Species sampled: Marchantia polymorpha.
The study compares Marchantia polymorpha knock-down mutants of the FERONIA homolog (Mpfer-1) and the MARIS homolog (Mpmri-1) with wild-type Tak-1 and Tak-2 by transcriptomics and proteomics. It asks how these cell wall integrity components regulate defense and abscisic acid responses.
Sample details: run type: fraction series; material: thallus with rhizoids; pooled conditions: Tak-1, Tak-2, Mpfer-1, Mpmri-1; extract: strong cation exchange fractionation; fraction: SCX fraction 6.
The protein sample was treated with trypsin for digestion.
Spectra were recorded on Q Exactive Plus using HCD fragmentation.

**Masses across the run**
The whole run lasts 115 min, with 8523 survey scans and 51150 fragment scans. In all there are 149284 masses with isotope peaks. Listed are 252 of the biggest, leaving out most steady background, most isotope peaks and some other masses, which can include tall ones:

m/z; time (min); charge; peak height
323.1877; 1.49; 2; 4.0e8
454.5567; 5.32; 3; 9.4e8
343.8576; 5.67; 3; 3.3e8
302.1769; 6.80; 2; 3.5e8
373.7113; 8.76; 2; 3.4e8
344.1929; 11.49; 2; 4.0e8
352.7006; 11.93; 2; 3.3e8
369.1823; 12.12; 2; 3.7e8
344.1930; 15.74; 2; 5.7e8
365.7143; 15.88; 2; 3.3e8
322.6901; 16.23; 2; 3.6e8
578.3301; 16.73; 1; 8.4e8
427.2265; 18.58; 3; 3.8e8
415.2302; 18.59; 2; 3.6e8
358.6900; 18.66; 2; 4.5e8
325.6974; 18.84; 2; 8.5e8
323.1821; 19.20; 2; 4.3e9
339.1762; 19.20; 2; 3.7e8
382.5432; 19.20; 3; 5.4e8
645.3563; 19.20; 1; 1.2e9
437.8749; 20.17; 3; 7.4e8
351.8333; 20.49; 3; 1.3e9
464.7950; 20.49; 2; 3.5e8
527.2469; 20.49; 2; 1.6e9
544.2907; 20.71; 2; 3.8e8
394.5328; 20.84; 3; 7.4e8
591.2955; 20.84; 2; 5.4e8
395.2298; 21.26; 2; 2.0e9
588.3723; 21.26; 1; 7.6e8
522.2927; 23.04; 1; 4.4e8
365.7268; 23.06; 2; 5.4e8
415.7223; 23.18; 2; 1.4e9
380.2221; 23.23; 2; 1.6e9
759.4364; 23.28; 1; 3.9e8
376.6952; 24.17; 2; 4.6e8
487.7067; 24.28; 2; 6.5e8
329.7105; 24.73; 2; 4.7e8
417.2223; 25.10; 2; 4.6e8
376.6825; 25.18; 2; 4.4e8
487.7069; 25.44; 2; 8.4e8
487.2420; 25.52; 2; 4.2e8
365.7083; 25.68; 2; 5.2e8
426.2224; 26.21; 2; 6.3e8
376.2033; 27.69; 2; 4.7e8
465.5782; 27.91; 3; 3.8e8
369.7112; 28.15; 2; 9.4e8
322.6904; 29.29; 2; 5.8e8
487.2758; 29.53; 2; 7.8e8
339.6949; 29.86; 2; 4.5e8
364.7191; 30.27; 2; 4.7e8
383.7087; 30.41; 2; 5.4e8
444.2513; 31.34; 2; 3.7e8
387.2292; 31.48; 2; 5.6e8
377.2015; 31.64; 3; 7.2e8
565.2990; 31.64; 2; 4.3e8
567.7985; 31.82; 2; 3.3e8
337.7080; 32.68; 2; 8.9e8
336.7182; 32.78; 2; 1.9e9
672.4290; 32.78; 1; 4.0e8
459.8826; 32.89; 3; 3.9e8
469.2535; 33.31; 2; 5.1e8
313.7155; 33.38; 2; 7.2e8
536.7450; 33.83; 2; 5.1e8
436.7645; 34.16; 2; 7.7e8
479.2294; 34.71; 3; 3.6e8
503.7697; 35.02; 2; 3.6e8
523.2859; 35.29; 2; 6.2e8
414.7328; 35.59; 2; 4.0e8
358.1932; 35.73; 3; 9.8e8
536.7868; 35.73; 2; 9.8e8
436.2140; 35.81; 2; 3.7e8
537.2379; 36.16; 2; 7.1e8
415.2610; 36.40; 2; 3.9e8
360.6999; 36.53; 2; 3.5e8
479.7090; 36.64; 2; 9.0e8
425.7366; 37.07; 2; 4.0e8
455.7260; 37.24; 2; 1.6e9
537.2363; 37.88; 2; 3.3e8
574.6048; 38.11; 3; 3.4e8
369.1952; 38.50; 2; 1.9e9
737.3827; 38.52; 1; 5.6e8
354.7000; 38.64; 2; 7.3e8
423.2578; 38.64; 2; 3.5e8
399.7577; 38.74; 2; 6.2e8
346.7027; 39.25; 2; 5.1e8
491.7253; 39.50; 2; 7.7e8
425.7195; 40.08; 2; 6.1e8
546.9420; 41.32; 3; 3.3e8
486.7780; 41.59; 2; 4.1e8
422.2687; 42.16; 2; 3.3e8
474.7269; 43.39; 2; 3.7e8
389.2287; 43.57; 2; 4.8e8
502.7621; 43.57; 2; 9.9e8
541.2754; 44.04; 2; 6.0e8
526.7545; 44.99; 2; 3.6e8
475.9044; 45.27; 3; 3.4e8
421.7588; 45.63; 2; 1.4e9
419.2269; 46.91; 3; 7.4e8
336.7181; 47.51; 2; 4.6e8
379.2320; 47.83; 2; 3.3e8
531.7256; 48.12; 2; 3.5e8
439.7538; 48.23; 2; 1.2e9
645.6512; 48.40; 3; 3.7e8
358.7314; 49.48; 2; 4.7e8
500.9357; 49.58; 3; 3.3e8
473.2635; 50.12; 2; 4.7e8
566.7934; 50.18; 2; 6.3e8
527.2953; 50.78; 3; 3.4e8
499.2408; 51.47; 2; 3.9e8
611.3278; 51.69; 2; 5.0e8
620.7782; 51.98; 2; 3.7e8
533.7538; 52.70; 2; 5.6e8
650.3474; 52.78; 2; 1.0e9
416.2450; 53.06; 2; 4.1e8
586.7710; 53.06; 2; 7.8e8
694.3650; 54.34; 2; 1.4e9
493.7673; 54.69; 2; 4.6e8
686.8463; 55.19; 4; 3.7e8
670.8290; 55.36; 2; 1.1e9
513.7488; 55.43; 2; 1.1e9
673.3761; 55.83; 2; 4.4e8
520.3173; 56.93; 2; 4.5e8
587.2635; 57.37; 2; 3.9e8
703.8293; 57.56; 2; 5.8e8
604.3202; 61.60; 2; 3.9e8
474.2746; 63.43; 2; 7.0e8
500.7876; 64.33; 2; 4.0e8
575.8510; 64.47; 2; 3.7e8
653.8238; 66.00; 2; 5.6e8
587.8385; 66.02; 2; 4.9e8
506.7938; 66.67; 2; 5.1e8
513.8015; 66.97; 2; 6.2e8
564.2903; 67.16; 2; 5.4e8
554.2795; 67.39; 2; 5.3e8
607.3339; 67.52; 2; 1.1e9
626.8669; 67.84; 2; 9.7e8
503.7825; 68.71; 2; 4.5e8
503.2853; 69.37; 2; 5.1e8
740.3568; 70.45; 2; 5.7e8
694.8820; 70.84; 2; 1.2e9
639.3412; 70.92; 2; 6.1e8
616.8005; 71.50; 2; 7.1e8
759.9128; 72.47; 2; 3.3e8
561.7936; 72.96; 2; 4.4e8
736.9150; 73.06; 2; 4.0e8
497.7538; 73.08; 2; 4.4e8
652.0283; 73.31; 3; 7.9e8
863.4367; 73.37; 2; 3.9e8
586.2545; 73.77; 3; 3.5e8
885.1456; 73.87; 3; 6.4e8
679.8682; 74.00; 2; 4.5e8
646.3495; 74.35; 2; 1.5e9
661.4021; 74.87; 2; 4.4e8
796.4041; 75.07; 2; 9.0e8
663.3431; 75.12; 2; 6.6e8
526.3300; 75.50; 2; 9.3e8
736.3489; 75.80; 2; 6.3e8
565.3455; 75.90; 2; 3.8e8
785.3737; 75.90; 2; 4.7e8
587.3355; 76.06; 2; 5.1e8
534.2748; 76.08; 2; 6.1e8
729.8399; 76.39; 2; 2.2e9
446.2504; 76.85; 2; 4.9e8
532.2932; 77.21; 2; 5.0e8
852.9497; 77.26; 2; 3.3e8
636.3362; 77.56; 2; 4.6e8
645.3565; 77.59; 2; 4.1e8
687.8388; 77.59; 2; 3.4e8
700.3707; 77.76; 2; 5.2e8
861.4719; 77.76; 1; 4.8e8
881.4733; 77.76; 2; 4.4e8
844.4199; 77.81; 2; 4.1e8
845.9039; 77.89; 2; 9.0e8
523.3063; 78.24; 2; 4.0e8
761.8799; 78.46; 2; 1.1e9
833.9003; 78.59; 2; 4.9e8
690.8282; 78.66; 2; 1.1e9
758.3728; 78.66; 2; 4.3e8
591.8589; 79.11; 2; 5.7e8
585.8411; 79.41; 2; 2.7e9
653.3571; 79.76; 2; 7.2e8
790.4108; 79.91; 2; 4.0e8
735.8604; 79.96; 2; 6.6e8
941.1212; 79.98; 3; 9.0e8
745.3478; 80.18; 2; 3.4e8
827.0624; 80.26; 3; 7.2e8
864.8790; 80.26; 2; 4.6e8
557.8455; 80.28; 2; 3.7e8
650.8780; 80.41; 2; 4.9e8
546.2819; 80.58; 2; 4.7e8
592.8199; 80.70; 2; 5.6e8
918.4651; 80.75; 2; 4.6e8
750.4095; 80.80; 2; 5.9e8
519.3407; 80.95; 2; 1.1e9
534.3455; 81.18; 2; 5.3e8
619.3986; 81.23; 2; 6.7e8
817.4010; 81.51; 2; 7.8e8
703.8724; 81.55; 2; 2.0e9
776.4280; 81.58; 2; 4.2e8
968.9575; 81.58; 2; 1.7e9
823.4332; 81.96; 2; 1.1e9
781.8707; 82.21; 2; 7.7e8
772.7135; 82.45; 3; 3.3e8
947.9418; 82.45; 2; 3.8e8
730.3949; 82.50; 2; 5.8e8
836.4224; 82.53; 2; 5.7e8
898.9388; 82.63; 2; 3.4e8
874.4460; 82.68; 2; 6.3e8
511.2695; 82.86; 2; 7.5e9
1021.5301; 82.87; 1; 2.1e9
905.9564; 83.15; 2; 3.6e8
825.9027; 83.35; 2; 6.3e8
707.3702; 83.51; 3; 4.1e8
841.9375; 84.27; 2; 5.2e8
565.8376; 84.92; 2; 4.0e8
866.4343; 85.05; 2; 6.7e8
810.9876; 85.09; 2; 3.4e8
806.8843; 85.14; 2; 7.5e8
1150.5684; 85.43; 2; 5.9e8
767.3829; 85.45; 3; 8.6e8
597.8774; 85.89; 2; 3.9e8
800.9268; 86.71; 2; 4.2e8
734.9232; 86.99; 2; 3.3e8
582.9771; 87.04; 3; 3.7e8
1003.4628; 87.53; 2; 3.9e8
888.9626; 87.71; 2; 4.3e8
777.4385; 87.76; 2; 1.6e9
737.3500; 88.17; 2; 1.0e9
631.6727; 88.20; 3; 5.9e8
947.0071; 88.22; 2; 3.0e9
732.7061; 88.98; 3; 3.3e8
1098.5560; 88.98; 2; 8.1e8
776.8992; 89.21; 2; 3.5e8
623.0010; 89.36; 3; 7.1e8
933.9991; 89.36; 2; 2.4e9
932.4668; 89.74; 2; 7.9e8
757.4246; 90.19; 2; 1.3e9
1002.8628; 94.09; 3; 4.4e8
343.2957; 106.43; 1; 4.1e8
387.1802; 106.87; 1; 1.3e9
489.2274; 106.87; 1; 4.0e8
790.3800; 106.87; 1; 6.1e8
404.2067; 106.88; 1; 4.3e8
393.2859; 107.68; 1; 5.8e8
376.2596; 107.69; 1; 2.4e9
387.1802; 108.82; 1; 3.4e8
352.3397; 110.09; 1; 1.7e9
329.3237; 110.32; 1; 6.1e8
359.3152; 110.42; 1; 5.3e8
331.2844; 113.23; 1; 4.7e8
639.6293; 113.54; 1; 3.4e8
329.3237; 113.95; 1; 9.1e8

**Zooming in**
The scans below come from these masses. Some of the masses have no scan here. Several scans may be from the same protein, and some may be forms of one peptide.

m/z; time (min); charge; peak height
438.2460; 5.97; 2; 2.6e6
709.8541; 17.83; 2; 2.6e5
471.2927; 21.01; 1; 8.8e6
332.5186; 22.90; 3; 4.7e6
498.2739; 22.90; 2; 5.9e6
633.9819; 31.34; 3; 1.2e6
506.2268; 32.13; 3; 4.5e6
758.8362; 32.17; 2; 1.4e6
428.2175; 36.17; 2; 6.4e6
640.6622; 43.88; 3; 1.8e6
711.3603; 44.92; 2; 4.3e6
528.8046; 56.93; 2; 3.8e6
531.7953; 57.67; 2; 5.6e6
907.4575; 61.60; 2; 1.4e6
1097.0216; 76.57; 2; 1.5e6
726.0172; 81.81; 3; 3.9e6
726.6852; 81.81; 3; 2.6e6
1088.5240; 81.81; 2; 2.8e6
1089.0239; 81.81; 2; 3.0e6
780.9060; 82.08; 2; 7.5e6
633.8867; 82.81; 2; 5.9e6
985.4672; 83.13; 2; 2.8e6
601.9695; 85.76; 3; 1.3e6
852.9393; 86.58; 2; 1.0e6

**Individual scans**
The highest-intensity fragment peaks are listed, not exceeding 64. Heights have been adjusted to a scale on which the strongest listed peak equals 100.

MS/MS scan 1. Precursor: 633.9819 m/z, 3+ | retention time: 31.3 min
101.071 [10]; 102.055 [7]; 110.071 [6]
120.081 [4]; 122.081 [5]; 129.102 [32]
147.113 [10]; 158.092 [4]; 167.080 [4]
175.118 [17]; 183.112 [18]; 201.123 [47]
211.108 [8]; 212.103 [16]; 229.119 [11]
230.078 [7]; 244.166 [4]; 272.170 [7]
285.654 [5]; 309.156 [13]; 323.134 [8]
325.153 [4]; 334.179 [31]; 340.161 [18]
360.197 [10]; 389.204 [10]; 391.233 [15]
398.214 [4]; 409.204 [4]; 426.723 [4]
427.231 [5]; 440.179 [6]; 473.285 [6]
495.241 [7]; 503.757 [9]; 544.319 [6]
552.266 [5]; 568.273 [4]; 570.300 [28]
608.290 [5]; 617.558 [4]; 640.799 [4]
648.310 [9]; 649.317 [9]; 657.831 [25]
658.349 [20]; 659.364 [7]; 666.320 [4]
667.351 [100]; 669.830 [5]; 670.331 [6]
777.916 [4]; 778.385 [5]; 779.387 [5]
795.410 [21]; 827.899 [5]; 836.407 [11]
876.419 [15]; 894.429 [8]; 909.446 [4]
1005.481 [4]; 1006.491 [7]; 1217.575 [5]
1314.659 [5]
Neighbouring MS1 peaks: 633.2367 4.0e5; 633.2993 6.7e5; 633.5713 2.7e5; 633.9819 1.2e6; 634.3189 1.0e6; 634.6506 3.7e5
What it could be:
1) EVNDKPPNPNQPPSNPR	0.99
Assignments:
175.118: y1
272.170: y2
570.300: y5
285.654: y5²⁺
667.351: y6
334.179: y6²⁺
795.410: y7
398.214: y7²⁺
909.446: y8
1006.491: y9
503.757: y9²⁺
1314.659: y12
657.831: y12²⁺
779.387: y14²⁺
836.407: y15²⁺
229.119: b2
894.429: b8
158.092: y1-NH3
778.385: y7-NH3
389.204: y7-H2O²⁺
495.241: y9-NH3²⁺
552.266: y10-NH3²⁺
649.317: y12-NH3²⁺
827.899: y15-NH3²⁺
211.108: b2-H2O
325.153: b3-H2O
440.179: b4-H2O
568.273: b5-H2O
666.320: b6-NH3
876.419: b8-H2O
608.290: b11-H2O²⁺
102.055: a1
201.123: a2
212.103: internal PN
230.078: internal ND
309.156: internal PPN
340.161: internal PNQ
648.310: internal PPNPNQ
101.071: Q immonium

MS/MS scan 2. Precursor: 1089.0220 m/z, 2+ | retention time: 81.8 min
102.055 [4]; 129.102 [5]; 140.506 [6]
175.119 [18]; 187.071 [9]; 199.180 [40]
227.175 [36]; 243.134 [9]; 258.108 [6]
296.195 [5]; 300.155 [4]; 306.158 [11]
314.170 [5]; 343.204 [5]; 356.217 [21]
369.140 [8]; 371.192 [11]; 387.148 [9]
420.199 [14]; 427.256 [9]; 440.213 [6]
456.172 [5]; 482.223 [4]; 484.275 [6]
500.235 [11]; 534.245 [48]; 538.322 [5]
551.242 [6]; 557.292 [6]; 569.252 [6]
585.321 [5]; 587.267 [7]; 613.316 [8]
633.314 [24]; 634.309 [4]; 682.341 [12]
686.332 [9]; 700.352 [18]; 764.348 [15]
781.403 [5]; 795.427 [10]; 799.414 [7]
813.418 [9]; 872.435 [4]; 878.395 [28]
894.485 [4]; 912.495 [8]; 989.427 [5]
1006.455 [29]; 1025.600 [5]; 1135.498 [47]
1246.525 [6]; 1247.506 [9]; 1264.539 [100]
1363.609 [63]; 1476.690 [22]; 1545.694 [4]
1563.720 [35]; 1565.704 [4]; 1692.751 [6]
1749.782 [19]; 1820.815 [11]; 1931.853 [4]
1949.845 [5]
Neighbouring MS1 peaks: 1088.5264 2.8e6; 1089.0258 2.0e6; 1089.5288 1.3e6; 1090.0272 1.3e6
What it could be:
1) LIEAGESLVEEQNMVNNMR with an M+1 precursor	0.99
Assignments:
175.119: y1
306.158: y2
420.199: y3
534.245: y4
633.314: y5
764.348: y6
878.395: y7
1006.455: y8
1135.498: y9
1264.539: y10
1363.609: y11
1476.690: y12
1563.720: y13
1692.751: y14
1749.782: y15
1820.815: y16
1949.845: y17
227.175: b2
356.217: b3
427.256: b4
484.275: b5
613.316: b6
700.352: b7
912.495: b9
989.427: y8-NH3
1246.525: y10-H2O
1247.506: y10-NH3
1545.694: y13-H2O
1931.853: y17-H2O
682.341: b7-H2O
795.427: b8-H2O
894.485: b9-H2O
199.180: a2
585.321: a6
187.071: internal GE
243.134: internal IE
258.108: internal EQ
314.170: internal IEA
369.140: internal EEQ-H2O
371.192: internal IEAG
387.148: internal EEQ
102.055: E immonium

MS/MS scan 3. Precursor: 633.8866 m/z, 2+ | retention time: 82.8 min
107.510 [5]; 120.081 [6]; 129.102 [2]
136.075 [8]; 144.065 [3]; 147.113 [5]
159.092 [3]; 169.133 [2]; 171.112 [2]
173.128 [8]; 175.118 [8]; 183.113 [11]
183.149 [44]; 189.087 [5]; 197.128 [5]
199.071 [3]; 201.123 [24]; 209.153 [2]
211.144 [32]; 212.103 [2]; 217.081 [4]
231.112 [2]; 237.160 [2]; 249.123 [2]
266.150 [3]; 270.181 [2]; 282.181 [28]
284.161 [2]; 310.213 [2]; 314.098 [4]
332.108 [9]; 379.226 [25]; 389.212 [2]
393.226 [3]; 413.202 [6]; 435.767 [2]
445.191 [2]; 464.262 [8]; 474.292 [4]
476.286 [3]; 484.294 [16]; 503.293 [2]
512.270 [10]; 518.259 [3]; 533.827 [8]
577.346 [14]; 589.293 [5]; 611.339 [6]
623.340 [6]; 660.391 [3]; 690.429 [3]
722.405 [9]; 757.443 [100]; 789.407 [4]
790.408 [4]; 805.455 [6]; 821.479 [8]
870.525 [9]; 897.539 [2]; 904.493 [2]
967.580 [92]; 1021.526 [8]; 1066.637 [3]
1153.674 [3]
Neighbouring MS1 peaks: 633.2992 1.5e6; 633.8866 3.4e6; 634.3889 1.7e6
What it could be:
1) LSVPLPSVEVVK	0.99
Assignments:
147.113: y1
474.292: y4
660.391: y6
757.443: y7
379.226: y7²⁺
870.525: y8
435.767: y8²⁺
967.580: y9
484.294: y9²⁺
1066.637: y10
533.827: y10²⁺
1153.674: y11
577.346: y11²⁺
201.123: b2
129.102: y1-H2O
183.113: b2-H2O
282.181: b3-H2O
173.128: a2
169.133: internal VP-CO
183.149: internal PL-CO
197.128: internal VP
211.144: internal PL
266.150: internal SVP-H2O
284.161: internal SVP
310.213: internal VPL
413.202: internal PSVE
512.270: internal PSVEV
611.339: internal PSVEVV
623.340: internal PLPSVE

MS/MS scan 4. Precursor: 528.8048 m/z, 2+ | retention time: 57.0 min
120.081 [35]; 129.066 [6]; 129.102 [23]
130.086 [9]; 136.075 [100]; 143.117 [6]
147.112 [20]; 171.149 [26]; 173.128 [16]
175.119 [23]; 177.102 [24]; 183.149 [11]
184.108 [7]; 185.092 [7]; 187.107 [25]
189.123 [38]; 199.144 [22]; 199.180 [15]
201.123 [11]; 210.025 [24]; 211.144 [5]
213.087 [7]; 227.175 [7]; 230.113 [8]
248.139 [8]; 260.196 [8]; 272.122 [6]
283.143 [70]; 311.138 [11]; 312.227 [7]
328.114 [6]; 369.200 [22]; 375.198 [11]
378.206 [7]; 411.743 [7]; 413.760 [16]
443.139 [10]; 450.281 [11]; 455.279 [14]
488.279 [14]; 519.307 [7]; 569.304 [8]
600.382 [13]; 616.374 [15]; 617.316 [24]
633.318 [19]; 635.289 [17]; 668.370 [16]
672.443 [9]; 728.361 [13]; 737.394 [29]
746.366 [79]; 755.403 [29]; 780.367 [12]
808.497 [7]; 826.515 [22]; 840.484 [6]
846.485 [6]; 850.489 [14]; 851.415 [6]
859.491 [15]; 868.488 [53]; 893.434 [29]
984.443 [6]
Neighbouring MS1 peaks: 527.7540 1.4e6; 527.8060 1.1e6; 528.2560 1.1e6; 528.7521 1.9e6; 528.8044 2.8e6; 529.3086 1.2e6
What it could be:
1) KQTGPGVSLLG	0.70
Assignments:
189.123: y2
569.304: b6
668.370: b7
755.403: b8
378.206: b8²⁺
868.488: b9
737.394: b8-H2O
369.200: b8-H2O²⁺
Likely interfering peptide: YFEELAER, charge 2, m/z 528.75; its peaks: y1 175.119, b2 311.138, y3 375.198, y4 488.279, y6 746.366, y7 893.434

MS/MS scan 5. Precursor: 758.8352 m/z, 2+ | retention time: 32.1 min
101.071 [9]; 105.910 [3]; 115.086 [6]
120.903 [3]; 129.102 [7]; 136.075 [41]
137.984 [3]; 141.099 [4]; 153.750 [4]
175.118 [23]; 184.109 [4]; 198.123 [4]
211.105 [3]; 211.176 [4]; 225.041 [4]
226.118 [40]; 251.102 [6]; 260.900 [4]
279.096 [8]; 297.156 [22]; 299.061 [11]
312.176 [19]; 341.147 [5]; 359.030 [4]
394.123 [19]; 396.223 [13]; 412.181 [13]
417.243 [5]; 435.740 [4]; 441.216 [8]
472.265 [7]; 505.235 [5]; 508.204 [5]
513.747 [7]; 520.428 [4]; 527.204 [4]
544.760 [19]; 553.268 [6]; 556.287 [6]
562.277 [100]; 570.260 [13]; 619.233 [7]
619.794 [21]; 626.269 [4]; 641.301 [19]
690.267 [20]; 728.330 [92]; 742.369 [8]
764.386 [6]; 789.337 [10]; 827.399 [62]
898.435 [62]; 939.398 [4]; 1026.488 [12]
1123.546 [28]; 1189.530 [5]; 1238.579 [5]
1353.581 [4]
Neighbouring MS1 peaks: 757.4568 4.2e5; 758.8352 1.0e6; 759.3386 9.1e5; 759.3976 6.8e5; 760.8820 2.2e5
What it could be:
1) YDDPQAVSAEEHR	0.99
Assignments:
175.118: y1
312.176: y2
441.216: y3
570.260: y4
641.301: y5
728.330: y6
827.399: y7
898.435: y8
1026.488: y9
513.747: y9²⁺
1123.546: y10
562.277: y10²⁺
1238.579: y11
619.794: y11²⁺
1353.581: y12
279.096: b2
394.123: b3
619.233: b5
690.267: b6
789.337: b7
505.235: y9-NH3²⁺
553.268: y10-H2O²⁺
251.102: a2
198.123: internal PQ-CO
226.118: internal PQ
297.156: internal PQA
341.147: internal DPQ
396.223: internal PQAV
412.181: internal DPQA
101.071: Q immonium
136.075: Y immonium

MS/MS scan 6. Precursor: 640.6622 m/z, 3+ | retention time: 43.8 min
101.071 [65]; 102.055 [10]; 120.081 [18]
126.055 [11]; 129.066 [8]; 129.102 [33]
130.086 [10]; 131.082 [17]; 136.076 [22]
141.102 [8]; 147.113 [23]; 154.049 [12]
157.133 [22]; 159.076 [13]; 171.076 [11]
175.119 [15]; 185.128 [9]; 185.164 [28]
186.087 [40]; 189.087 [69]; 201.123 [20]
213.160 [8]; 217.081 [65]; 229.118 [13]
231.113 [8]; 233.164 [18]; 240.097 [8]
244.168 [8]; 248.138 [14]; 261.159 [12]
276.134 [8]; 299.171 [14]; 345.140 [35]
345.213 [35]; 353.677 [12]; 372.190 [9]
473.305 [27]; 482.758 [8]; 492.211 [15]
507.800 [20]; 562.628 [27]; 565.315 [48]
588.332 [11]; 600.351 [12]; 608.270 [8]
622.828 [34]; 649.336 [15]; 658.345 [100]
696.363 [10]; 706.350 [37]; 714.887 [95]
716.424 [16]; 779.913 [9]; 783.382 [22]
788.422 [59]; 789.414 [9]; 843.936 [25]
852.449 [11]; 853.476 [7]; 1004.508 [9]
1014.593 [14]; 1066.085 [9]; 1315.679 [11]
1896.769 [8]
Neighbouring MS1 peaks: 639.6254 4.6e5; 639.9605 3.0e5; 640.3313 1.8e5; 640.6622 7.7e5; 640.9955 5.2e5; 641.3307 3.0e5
What it could be:
1) SEQFLADDGQIKDKPTK	0.99
Assignments:
147.113: y1
345.213: y3
473.305: y4
588.332: y5
716.424: y6
1014.593: y9
507.800: y9²⁺
565.315: y10²⁺
622.828: y11²⁺
1315.679: y12
658.345: y12²⁺
714.887: y13²⁺
788.422: y14²⁺
852.449: y15²⁺
217.081: b2
345.140: b3
492.211: b4
129.102: y1-H2O
130.086: y1-NH3
649.336: y12-H2O²⁺
779.913: y14-NH3²⁺
843.936: y15-NH3²⁺
189.087: a2
157.133: internal LA-CO
185.128: internal LA
186.087: internal GQ
233.164: internal FL-CO
248.138: internal QF-CO
261.159: internal FL
276.134: internal QF
299.171: internal GQI
101.071: Q immonium
102.055: E immonium
120.081: F immonium

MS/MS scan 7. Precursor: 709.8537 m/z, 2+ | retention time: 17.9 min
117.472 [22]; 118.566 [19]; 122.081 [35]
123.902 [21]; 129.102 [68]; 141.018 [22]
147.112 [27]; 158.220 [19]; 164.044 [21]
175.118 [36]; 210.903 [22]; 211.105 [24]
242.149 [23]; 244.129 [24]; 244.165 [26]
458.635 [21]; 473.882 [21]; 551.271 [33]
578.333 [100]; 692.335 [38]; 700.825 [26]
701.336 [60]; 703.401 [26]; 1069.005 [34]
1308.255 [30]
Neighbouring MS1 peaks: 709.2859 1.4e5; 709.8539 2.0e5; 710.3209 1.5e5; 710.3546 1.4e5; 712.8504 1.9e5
What it could be: not identified

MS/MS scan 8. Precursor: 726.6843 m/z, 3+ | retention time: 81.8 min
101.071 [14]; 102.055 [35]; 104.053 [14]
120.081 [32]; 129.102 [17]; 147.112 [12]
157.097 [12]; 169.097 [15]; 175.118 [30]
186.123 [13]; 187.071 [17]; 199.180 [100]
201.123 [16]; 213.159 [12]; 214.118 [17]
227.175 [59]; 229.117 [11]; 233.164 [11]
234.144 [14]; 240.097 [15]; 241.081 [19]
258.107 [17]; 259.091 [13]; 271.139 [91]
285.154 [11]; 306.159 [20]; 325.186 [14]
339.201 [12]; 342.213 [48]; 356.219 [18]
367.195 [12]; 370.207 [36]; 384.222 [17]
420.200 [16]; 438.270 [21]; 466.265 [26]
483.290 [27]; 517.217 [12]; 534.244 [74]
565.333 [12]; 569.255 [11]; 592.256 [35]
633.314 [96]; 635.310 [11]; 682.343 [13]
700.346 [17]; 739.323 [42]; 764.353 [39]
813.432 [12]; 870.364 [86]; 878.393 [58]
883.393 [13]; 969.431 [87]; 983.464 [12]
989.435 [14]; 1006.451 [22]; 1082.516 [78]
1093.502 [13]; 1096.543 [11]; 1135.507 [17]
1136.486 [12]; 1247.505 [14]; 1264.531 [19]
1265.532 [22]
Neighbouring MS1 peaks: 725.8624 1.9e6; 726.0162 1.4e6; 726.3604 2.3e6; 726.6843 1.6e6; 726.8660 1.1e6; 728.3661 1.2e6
What it could be:
1) LIEAGESLVEEQNMVNNMR with an M+2 precursor	0.99
Assignments:
175.118: y1
306.159: y2
420.200: y3
534.244: y4
633.314: y5
764.353: y6
878.393: y7
1006.451: y8
1135.507: y9
1264.531: y10
227.175: b2
356.219: b3
700.346: b7
813.432: b8
517.217: y4-NH3
989.435: y8-NH3
1247.505: y10-NH3
466.265: b5-H2O
682.343: b7-H2O
199.180: a2
240.097: internal EAG-H2O
258.107: internal EAG
101.071: Q immonium
102.055: E immonium
104.053: M immonium
1265.532: y10 M+1

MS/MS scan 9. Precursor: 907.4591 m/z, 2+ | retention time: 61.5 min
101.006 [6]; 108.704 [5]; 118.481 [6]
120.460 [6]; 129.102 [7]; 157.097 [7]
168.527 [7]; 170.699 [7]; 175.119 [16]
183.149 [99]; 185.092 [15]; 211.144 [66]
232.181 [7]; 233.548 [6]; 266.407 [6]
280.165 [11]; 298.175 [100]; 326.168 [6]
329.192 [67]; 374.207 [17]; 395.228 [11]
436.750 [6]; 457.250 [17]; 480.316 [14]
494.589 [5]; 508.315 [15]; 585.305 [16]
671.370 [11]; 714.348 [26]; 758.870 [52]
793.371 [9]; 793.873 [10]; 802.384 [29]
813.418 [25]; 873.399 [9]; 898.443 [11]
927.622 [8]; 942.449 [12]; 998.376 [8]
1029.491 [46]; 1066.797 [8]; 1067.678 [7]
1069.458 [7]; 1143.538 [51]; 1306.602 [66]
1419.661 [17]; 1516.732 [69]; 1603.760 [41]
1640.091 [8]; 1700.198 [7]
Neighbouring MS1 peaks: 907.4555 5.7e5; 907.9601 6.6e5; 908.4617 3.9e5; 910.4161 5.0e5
What it could be:
1) PISPIYNSEVEQQPGR	0.99
Assignments:
175.119: y1
329.192: y3
457.250: y4
585.305: y5
714.348: y6
813.418: y7
942.449: y8
1029.491: y9
1143.538: y10
1306.602: y11
1419.661: y12
1516.732: y13
758.870: y13²⁺
1603.760: y14
802.384: y14²⁺
211.144: b2
298.175: b3
395.228: b4
508.315: b5
671.370: b6
793.371: y14-H2O²⁺
793.873: y14-NH3²⁺
280.165: b3-H2O
183.149: a2
480.316: a5
898.443: parent-H2O²⁺
157.097: internal SP-CO
185.092: internal SP
374.207: internal PIY

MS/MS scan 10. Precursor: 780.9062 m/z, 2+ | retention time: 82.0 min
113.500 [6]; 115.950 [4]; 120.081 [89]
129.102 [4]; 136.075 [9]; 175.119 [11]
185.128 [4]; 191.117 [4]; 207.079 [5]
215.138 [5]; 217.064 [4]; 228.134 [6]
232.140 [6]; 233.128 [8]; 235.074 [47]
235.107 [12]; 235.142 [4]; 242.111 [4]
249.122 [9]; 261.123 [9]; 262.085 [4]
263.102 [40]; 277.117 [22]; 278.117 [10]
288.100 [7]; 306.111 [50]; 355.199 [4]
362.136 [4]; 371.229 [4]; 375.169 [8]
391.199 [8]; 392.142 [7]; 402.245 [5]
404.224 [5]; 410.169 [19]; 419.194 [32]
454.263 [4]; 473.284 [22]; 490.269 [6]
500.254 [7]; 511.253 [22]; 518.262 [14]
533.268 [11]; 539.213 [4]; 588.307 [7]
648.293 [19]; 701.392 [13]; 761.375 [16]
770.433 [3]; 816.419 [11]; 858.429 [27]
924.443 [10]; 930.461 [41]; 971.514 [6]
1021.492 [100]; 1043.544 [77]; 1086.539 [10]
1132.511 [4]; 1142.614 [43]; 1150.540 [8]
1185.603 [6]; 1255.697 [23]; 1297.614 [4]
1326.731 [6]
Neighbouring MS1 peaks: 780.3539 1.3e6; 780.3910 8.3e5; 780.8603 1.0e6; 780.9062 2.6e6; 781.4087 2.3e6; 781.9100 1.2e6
What it could be:
1) M[Oxidation]SALVINDLDAGLGR	0.99
Assignments:
175.119: y1
232.140: y2
402.245: y4
473.284: y5
588.307: y6
701.392: y7
816.419: y8
930.461: y9
1043.544: y10
1142.614: y11
1255.697: y12
1326.731: y13
235.074: b2
306.111: b3
419.194: b4
518.262: b5
217.064: b2-H2O
242.111: b3-CH4SO
288.100: b3-H2O
355.199: b4-CH4SO
454.263: b5-CH4SO
500.254: b5-H2O
207.079: a2
278.117: a3
391.199: a4
490.269: a5
185.128: internal AL
228.134: internal IN
371.229: internal SALV

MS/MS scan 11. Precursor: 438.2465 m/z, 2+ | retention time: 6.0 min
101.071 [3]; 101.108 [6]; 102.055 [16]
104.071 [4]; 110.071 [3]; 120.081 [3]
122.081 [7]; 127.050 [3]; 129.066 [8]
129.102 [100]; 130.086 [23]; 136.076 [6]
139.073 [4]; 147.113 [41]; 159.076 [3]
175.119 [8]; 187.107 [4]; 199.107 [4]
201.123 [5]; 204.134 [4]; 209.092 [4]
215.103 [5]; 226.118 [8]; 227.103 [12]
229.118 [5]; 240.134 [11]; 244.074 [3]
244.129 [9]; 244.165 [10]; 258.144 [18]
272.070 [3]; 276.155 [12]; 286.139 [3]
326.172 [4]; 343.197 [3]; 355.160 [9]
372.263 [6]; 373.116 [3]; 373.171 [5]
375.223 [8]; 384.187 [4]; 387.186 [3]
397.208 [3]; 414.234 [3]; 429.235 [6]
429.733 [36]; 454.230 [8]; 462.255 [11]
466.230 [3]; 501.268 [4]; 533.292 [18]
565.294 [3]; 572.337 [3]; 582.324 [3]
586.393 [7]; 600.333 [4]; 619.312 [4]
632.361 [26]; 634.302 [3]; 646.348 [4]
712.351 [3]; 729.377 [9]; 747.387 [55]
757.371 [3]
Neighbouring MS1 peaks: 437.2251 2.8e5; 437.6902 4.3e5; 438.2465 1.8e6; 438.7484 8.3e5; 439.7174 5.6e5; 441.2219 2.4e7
What it could be:
1) KDVASVEK	0.99
Assignments:
147.113: y1
276.155: y2
375.223: y3
462.255: y4
533.292: y5
632.361: y6
747.387: y7
244.129: b2
343.197: b3
414.234: b4
501.268: b5
600.333: b6
729.377: b7
129.102: y1-H2O
130.086: y1-NH3
258.144: y2-H2O
226.118: b2-H2O
227.103: b2-NH3
326.172: b3-NH3
397.208: b4-NH3
199.107: b4-NH3²⁺
582.324: b6-H2O
712.351: b7-NH3
101.108: a1
572.337: a6
429.235: parent-H2O²⁺
429.733: parent-NH3²⁺
159.076: internal AS
187.107: internal SV
201.123: internal VE-CO
215.103: internal DV
229.118: internal VE
286.139: internal DVA
373.171: internal DVAS
387.186: internal ASVE
102.055: E immonium

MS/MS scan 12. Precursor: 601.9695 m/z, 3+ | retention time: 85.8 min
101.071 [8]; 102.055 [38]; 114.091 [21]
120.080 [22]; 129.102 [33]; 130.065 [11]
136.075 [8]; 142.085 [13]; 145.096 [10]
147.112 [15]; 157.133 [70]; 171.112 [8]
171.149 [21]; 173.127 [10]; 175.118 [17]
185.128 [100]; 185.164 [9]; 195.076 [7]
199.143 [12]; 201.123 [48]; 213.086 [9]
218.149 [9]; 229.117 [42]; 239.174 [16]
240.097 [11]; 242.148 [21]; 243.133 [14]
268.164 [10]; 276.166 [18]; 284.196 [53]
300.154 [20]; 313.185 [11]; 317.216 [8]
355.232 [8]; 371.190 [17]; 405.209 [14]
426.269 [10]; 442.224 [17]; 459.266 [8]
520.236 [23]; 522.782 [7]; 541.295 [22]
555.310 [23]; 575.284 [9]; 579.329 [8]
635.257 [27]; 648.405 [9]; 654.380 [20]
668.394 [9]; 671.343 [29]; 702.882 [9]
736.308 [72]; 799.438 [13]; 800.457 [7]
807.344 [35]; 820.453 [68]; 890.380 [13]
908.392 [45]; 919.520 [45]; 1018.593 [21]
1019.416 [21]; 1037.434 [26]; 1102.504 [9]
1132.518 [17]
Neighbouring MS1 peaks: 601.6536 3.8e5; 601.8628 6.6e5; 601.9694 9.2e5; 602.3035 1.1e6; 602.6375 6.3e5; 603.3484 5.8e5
What it could be:
1) VEAAVALLETATDDETR	0.99
Assignments:
175.118: y1
276.166: y2
405.209: y3
520.236: y4
635.257: y5
736.308: y6
807.344: y7
908.392: y8
1037.434: y9
229.117: b2
300.154: b3
371.190: b4
541.295: b6
654.380: b7
890.380: y8-H2O
1019.416: y9-H2O
201.123: a2
242.148: internal AAV
284.196: internal VAL
313.185: internal AAVA
355.232: internal AVAL
102.055: E immonium

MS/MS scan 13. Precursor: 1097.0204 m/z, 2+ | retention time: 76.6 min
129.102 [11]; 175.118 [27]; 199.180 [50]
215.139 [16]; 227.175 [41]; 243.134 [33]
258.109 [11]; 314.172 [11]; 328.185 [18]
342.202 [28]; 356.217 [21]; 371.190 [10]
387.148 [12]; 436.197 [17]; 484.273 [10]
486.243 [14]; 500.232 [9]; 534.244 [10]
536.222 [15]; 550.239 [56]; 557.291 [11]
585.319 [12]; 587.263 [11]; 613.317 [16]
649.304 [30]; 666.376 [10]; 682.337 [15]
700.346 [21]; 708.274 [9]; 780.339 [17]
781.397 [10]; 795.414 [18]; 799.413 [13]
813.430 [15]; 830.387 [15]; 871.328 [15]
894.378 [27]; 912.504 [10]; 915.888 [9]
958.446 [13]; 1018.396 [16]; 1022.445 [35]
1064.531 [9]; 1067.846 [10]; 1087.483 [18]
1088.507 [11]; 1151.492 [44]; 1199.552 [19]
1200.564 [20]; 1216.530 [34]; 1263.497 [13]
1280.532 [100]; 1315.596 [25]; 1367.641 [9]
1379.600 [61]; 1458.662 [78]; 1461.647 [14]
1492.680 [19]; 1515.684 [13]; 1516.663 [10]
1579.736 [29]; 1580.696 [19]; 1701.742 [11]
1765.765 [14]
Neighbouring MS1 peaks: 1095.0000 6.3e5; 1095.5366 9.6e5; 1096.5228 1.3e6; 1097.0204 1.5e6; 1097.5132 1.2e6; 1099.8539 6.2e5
What it could be:
1) LIEAGESLVEEQNMVNNM[Oxidation]R with an M+1 precursor	0.99
Assignments:
175.118: y1
436.197: y3
550.239: y4
649.304: y5
780.339: y6
894.378: y7
1022.445: y8
1151.492: y9
1280.532: y10
1379.600: y11
1492.680: y12
1579.736: y13
1765.765: y15
227.175: b2
356.217: b3
484.273: b5
613.317: b6
700.346: b7
813.430: b8
912.504: b9
486.243: y4-CH4SO
830.387: y7-CH4SO
958.446: y8-CH4SO
1216.530: y10-CH4SO
1263.497: y10-NH3
1315.596: y11-CH4SO
682.337: b7-H2O
795.414: b8-H2O
199.180: a2
585.319: a6
215.139: internal IE-CO
243.134: internal IE
258.109: internal EQ
314.172: internal IEA
342.202: internal LVE
371.190: internal IEAG
387.148: internal EEQ

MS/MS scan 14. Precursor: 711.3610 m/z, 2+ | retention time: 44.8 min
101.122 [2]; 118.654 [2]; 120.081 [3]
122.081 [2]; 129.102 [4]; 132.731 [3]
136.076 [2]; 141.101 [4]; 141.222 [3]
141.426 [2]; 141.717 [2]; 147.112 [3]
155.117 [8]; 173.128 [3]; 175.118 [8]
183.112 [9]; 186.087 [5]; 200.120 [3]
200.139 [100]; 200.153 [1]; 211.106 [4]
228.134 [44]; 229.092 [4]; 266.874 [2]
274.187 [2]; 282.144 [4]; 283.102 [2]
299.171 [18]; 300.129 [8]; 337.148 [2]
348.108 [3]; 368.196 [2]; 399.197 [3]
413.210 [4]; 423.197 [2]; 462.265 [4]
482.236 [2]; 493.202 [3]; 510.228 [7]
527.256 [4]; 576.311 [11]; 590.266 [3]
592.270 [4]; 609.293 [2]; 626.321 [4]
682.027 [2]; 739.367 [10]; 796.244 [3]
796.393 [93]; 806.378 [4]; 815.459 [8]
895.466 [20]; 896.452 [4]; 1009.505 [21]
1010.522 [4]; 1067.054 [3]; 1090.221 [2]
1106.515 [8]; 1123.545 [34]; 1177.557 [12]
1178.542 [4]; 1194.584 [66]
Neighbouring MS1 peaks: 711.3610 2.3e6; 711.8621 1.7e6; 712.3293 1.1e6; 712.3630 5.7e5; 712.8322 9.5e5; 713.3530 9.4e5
What it could be:
1) NIANNVGYNSTVR	0.99
Assignments:
175.118: y1
274.187: y2
462.265: y4
576.311: y5
739.367: y6
796.393: y7
895.466: y8
1009.505: y9
1123.545: y10
1194.584: y11
228.134: b2
299.171: b3
413.210: b4
527.256: b5
626.321: b6
1106.515: y10-NH3
1177.557: y11-NH3
211.106: b2-NH3
282.144: b3-NH3
510.228: b5-NH3
609.293: b6-NH3
200.139: a2
186.087: internal AN
229.092: internal NN
300.129: internal ANN
399.197: internal ANNV
136.076: Y immonium

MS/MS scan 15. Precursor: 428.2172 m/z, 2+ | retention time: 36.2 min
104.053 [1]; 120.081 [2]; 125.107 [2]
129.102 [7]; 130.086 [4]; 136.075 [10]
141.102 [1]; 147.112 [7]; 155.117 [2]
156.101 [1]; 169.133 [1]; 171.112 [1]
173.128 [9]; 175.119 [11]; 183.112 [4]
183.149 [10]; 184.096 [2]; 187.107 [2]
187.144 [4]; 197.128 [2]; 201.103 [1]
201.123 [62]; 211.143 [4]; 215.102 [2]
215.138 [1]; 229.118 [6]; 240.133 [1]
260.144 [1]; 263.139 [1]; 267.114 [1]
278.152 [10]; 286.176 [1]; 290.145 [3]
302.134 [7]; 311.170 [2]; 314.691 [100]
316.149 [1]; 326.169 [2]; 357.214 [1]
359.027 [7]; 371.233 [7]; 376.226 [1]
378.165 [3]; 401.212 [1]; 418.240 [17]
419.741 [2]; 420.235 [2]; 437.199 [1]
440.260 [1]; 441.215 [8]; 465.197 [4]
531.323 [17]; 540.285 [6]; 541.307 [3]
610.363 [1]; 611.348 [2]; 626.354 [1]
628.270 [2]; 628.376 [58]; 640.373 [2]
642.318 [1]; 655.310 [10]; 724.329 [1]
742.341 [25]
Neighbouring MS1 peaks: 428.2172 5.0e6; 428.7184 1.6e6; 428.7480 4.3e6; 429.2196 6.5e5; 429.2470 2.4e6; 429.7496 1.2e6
What it could be:
1) LSDVYMK	0.99
Assignments:
147.112: y1
278.152: y2
441.215: y3
540.285: y4
655.310: y5
742.341: y6
201.123: b2
316.149: b3
129.102: y1-H2O
130.086: y1-NH3
260.144: y2-H2O
724.329: y6-H2O
183.112: b2-H2O
173.128: a2
302.134: internal SDV
378.165: internal DVY
465.197: internal SDVY
104.053: M immonium
136.075: Y immonium

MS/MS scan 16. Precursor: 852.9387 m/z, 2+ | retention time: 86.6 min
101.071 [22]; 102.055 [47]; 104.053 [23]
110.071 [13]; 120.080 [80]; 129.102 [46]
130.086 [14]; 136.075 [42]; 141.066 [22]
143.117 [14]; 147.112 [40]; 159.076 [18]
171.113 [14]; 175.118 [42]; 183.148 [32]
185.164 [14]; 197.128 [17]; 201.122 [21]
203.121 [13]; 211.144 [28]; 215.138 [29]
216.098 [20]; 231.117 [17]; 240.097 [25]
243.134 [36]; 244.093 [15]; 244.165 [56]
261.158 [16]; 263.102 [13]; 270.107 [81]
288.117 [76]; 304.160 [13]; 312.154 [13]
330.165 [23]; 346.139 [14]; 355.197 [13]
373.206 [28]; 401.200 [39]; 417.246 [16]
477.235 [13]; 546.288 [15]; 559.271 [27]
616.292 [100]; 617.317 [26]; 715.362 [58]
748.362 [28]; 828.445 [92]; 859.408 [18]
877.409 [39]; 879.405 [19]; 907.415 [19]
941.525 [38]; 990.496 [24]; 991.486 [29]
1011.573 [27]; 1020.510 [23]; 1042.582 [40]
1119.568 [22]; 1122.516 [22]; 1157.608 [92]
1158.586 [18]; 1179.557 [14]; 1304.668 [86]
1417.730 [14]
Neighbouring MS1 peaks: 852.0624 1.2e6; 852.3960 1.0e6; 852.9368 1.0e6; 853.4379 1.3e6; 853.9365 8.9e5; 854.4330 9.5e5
What it could be:
1) ASELFDTILVGGEEPK	0.99
Assignments:
147.112: y1
244.165: y2
373.206: y3
559.271: y5
616.292: y6
715.362: y7
828.445: y8
941.525: y9
1042.582: y10
1157.608: y11
1304.668: y12
159.076: b2
288.117: b3
401.200: b4
129.102: y1-H2O
130.086: y1-NH3
355.197: y3-H2O
141.066: b2-H2O
270.107: b3-H2O
859.408: b8-H2O
197.128: internal TI-H2O
215.138: internal TI
243.134: internal EL
244.093: internal GGE
261.158: internal LF
263.102: internal FD
312.154: internal SEL-H2O
330.165: internal SEL
477.235: internal SELF
102.055: E immonium
120.080: F immonium

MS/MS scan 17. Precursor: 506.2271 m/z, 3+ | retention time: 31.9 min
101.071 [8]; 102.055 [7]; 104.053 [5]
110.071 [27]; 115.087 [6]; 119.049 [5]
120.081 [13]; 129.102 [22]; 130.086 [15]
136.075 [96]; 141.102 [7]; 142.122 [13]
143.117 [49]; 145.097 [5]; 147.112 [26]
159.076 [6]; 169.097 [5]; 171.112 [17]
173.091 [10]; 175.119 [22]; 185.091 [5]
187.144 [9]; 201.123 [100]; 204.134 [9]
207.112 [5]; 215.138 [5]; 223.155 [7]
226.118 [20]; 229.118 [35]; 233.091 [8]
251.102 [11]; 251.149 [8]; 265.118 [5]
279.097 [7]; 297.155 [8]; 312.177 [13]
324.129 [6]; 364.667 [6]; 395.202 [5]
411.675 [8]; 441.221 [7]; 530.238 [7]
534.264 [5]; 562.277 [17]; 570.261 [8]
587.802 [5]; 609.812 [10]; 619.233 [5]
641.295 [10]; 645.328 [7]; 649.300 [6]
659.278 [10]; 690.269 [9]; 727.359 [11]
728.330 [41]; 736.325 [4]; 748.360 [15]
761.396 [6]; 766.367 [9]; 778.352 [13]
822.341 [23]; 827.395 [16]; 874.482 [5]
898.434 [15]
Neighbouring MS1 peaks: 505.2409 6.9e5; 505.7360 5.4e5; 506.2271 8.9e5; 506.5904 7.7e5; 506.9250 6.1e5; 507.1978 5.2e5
Same neutral mass as scan 5, in a different charge state and at about the same time. Shared peaks include that scan's y2, y3, y4, y5, y6, y7, y8 and y10²⁺.
What it could be:
1) YDDPQAVSAEEHR	0.99
Assignments:
175.119: y1
312.177: y2
441.221: y3
570.261: y4
641.295: y5
728.330: y6
364.667: y6²⁺
827.395: y7
898.434: y8
562.277: y10²⁺
279.097: b2
619.233: b5
690.269: b6
251.102: a2
297.155: internal PQA
101.071: Q immonium
102.055: E immonium
110.071: H immonium
136.075: Y immonium

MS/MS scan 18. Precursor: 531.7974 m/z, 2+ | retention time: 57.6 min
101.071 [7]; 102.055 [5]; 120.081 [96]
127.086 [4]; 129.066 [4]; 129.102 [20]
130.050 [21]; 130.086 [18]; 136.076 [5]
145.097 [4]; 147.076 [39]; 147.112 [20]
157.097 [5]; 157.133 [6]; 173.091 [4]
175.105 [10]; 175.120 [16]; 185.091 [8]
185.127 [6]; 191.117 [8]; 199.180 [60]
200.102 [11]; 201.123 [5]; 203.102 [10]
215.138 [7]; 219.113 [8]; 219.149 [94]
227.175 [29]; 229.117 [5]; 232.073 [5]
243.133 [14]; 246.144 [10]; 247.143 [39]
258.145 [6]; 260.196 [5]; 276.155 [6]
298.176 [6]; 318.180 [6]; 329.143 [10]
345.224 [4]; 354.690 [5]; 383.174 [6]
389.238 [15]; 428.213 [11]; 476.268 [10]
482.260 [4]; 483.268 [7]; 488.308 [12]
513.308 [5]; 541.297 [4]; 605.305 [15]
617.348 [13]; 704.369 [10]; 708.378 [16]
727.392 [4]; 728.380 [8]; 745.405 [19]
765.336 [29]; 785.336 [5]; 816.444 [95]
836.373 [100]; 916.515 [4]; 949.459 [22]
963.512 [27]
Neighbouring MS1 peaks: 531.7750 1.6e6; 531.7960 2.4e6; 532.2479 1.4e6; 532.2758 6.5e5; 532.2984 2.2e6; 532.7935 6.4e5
What it could be:
1) VFAQEVLEK	0.99
Assignments:
147.112: y1
276.155: y2
389.238: y3
488.308: y4
617.348: y5
745.405: y6
816.444: y7
963.512: y8
482.260: y8²⁺
247.143: b2
318.180: b3
129.102: y1-H2O
130.086: y1-NH3
258.145: y2-H2O
727.392: y6-H2O
728.380: y6-NH3
219.149: a2
191.117: internal FA-CO
200.102: internal AQ
201.123: internal EV-CO
215.138: internal LE-CO
219.113: internal FA
229.117: internal EV
243.133: internal LE
329.143: internal AQE
428.213: internal AQEV
101.071: Q immonium
102.055: E immonium
120.081: F immonium

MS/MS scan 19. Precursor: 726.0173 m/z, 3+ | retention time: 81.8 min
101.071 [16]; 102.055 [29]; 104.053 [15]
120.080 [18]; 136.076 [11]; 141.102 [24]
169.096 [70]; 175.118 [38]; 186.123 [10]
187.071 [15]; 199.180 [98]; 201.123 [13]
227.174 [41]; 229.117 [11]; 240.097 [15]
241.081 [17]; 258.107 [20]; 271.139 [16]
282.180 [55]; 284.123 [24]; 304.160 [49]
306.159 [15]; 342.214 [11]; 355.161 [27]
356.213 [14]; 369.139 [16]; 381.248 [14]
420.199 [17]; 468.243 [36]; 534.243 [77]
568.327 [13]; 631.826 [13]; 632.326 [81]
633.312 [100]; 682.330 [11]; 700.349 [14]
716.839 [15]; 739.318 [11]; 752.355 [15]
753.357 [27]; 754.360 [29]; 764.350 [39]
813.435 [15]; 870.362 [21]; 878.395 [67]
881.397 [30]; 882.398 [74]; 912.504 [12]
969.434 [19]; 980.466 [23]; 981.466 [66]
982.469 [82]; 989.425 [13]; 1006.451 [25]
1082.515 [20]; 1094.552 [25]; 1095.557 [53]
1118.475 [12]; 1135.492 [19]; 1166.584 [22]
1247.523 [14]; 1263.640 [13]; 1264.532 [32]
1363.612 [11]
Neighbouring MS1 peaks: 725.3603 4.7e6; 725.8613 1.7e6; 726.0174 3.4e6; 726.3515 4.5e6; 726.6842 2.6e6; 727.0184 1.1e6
What it could be:
1) LIEAGESLVEEQNMVNNMR	0.99
Assignments:
175.118: y1
306.159: y2
420.199: y3
534.243: y4
633.312: y5
764.350: y6
878.395: y7
1006.451: y8
1135.492: y9
1264.532: y10
1363.612: y11
227.174: b2
356.213: b3
700.349: b7
813.435: b8
912.504: b9
989.425: y8-NH3
1118.475: y9-NH3
1247.523: y10-NH3
199.180: a2
240.097: internal EAG-H2O
258.107: internal EAG
101.071: Q immonium
102.055: E immonium
104.053: M immonium

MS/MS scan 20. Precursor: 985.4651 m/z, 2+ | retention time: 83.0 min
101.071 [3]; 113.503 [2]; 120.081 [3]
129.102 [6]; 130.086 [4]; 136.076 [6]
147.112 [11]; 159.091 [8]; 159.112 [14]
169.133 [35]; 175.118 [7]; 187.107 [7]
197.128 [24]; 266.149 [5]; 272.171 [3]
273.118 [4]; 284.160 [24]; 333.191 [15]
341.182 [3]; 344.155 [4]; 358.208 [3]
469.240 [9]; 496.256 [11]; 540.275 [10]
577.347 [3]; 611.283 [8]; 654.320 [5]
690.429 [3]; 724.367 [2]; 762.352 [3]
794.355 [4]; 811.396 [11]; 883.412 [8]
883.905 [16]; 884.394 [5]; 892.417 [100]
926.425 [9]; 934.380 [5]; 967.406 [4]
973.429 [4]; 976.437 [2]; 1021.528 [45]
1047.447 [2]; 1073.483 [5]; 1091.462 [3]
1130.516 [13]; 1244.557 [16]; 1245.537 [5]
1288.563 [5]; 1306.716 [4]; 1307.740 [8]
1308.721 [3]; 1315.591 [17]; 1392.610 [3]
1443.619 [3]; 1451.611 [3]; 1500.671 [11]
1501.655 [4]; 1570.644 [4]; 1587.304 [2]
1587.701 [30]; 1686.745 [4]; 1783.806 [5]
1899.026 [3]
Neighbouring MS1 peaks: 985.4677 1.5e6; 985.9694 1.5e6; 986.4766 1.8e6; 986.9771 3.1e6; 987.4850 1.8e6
What it could be:
1) SVPVSGQANGFDSLDYWK	0.99
Assignments:
147.112: y1
333.191: y2
496.256: y3
611.283: y4
724.367: y5
811.396: y6
926.425: y7
1073.483: y8
1130.516: y9
1244.557: y10
1315.591: y11
1500.671: y13
1587.701: y14
794.355: y14²⁺
1783.806: y16
892.417: y16²⁺
187.107: b2
284.160: b3
129.102: y1-H2O
130.086: y1-NH3
883.412: y16-H2O²⁺
883.905: y16-NH3²⁺
266.149: b3-H2O
159.112: a2
169.133: internal VP-CO
197.128: internal VP
273.118: internal SGQ
341.182: internal PVSG
344.155: internal SGQA
469.240: internal PVSGQ
540.275: internal PVSGQA
101.071: Q immonium
120.081: F immonium
136.076: Y immonium
159.091: W immonium

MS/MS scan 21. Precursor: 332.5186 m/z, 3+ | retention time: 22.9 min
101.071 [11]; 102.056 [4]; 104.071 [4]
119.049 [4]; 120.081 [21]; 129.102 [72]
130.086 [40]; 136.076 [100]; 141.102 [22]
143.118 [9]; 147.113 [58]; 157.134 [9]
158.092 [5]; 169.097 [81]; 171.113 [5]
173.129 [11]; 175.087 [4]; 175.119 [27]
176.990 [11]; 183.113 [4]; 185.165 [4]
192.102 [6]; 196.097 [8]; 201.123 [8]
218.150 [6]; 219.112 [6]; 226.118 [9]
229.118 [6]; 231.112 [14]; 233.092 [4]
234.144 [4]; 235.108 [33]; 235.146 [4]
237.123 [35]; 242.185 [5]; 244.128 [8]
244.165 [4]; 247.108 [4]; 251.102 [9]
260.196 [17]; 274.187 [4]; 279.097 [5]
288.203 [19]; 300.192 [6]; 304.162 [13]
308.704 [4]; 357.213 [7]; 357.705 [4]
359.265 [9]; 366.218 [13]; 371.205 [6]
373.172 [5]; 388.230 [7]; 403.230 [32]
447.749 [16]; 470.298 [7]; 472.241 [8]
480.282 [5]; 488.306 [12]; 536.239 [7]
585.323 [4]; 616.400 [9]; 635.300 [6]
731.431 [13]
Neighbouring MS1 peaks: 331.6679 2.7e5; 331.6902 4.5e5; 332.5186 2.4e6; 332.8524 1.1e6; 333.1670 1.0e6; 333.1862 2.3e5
What it could be:
1) TYDKEVLK	0.99
Assignments:
147.113: y1
260.196: y2
359.265: y3
488.306: y4
616.400: y5
308.704: y5²⁺
731.431: y6
366.218: y6²⁺
447.749: y7²⁺
129.102: y1-H2O
130.086: y1-NH3
242.185: y2-H2O
470.298: y4-H2O
300.192: y5-NH3²⁺
357.213: y6-H2O²⁺
357.705: y6-NH3²⁺
247.108: b2-H2O
237.123: a2
373.172: internal DKE
472.241: internal DKEV
102.056: E immonium
136.076: Y immonium

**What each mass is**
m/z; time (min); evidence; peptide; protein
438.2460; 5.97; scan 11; KDVASVEK; Nuclear cap-binding protein subunit 1 (A0A176VS48)
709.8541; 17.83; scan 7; unlabelled; -
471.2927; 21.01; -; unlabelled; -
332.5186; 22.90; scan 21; TYDKEVLK; Ribulose bisphosphate carboxylase/oxygenase activase, chloroplastic (A0A2R6X7L7)
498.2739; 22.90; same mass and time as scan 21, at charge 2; TYDKEVLK; Ribulose bisphosphate carboxylase/oxygenase activase, chloroplastic (A0A2R6X7L7)
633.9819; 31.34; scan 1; EVNDKPPNPNQPPSNPR; Peroxisomal membrane protein PEX14 (A0AAF6C111)
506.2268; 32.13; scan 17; YDDPQAVSAEEHR; Nuclear cap-binding protein subunit 1 (A0A176VS48)
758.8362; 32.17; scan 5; YDDPQAVSAEEHR; Nuclear cap-binding protein subunit 1 (A0A176VS48)
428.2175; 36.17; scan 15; LSDVYMK; Ribulose bisphosphate carboxylase/oxygenase activase, chloroplastic (A0A2R6X7L7)
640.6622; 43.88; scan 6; SEQFLADDGQIKDKPTK; Ribulose bisphosphate carboxylase/oxygenase activase, chloroplastic (A0A2R6X7L7)
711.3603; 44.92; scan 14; NIANNVGYNSTVR; Peroxisomal membrane protein PEX14 (A0AAF6C111)
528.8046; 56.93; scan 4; KQTGPGVSLLG (uncertain); Ribulose bisphosphate carboxylase/oxygenase activase, chloroplastic (A0A2R6X7L7), if the peptide is right
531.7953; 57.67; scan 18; VFAQEVLEK; Nuclear cap-binding protein subunit 1 (A0A176VS48)
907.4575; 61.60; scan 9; PISPIYNSEVEQQPGR; Peroxisomal membrane protein PEX14 (A0AAF6C111)
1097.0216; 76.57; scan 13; LIEAGESLVEEQNMVNNM[Oxidation]R with an M+1 precursor; Ribulose bisphosphate carboxylase/oxygenase activase, chloroplastic (A0A2R6X7L7)
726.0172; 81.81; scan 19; LIEAGESLVEEQNMVNNMR; Ribulose bisphosphate carboxylase/oxygenase activase, chloroplastic (A0A2R6X7L7)
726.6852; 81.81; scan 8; LIEAGESLVEEQNMVNNMR with an M+2 precursor; Ribulose bisphosphate carboxylase/oxygenase activase, chloroplastic (A0A2R6X7L7)
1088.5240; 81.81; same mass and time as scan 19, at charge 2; LIEAGESLVEEQNMVNNMR; Ribulose bisphosphate carboxylase/oxygenase activase, chloroplastic (A0A2R6X7L7)
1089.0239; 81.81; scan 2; LIEAGESLVEEQNMVNNMR with an M+1 precursor; Ribulose bisphosphate carboxylase/oxygenase activase, chloroplastic (A0A2R6X7L7)
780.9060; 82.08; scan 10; M[Oxidation]SALVINDLDAGLGR; Ribulose bisphosphate carboxylase/oxygenase activase, chloroplastic (A0A2R6X7L7)
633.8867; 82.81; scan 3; LSVPLPSVEVVK; Nuclear cap-binding protein subunit 1 (A0A176VS48)
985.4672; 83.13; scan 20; SVPVSGQANGFDSLDYWK; Peroxisomal membrane protein PEX14 (A0AAF6C111)
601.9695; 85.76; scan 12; VEAAVALLETATDDETR; Nuclear cap-binding protein subunit 1 (A0A176VS48)
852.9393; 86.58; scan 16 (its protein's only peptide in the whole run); ASELFDTILVGGEEPK; N-acylneuraminate-9-phosphatase (A0A176WL70) (rests on one peptide)

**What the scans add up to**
- Scans 1, 9, 14 and 20: 4 peptides of Peroxisomal membrane protein PEX14 (Mp_7g18230, A0AAF6C111). These scans cover residues 273-290, 370-386, 403-418 and 424-436 of its 610 residues.
- Scans 2, 6, 8, 10, 13, 15, 19 and 21: 5 peptides of Ribulose bisphosphate carboxylase/oxygenase activase, chloroplastic (MARPO_0031s0065, A0A2R6X7L7). These scans cover residues 100-116, 281-295, 411-418 and 454-479 of its 490 residues. Scan 4 may belong here too.
- Scans 3, 5, 11, 12, 17 and 18: 5 peptides of Nuclear cap-binding protein subunit 1 (AXG93_620s1100, A0A176VS48). These scans cover residues 448-456, 491-503, 654-661, 677-693 and 754-765 of its 876 residues.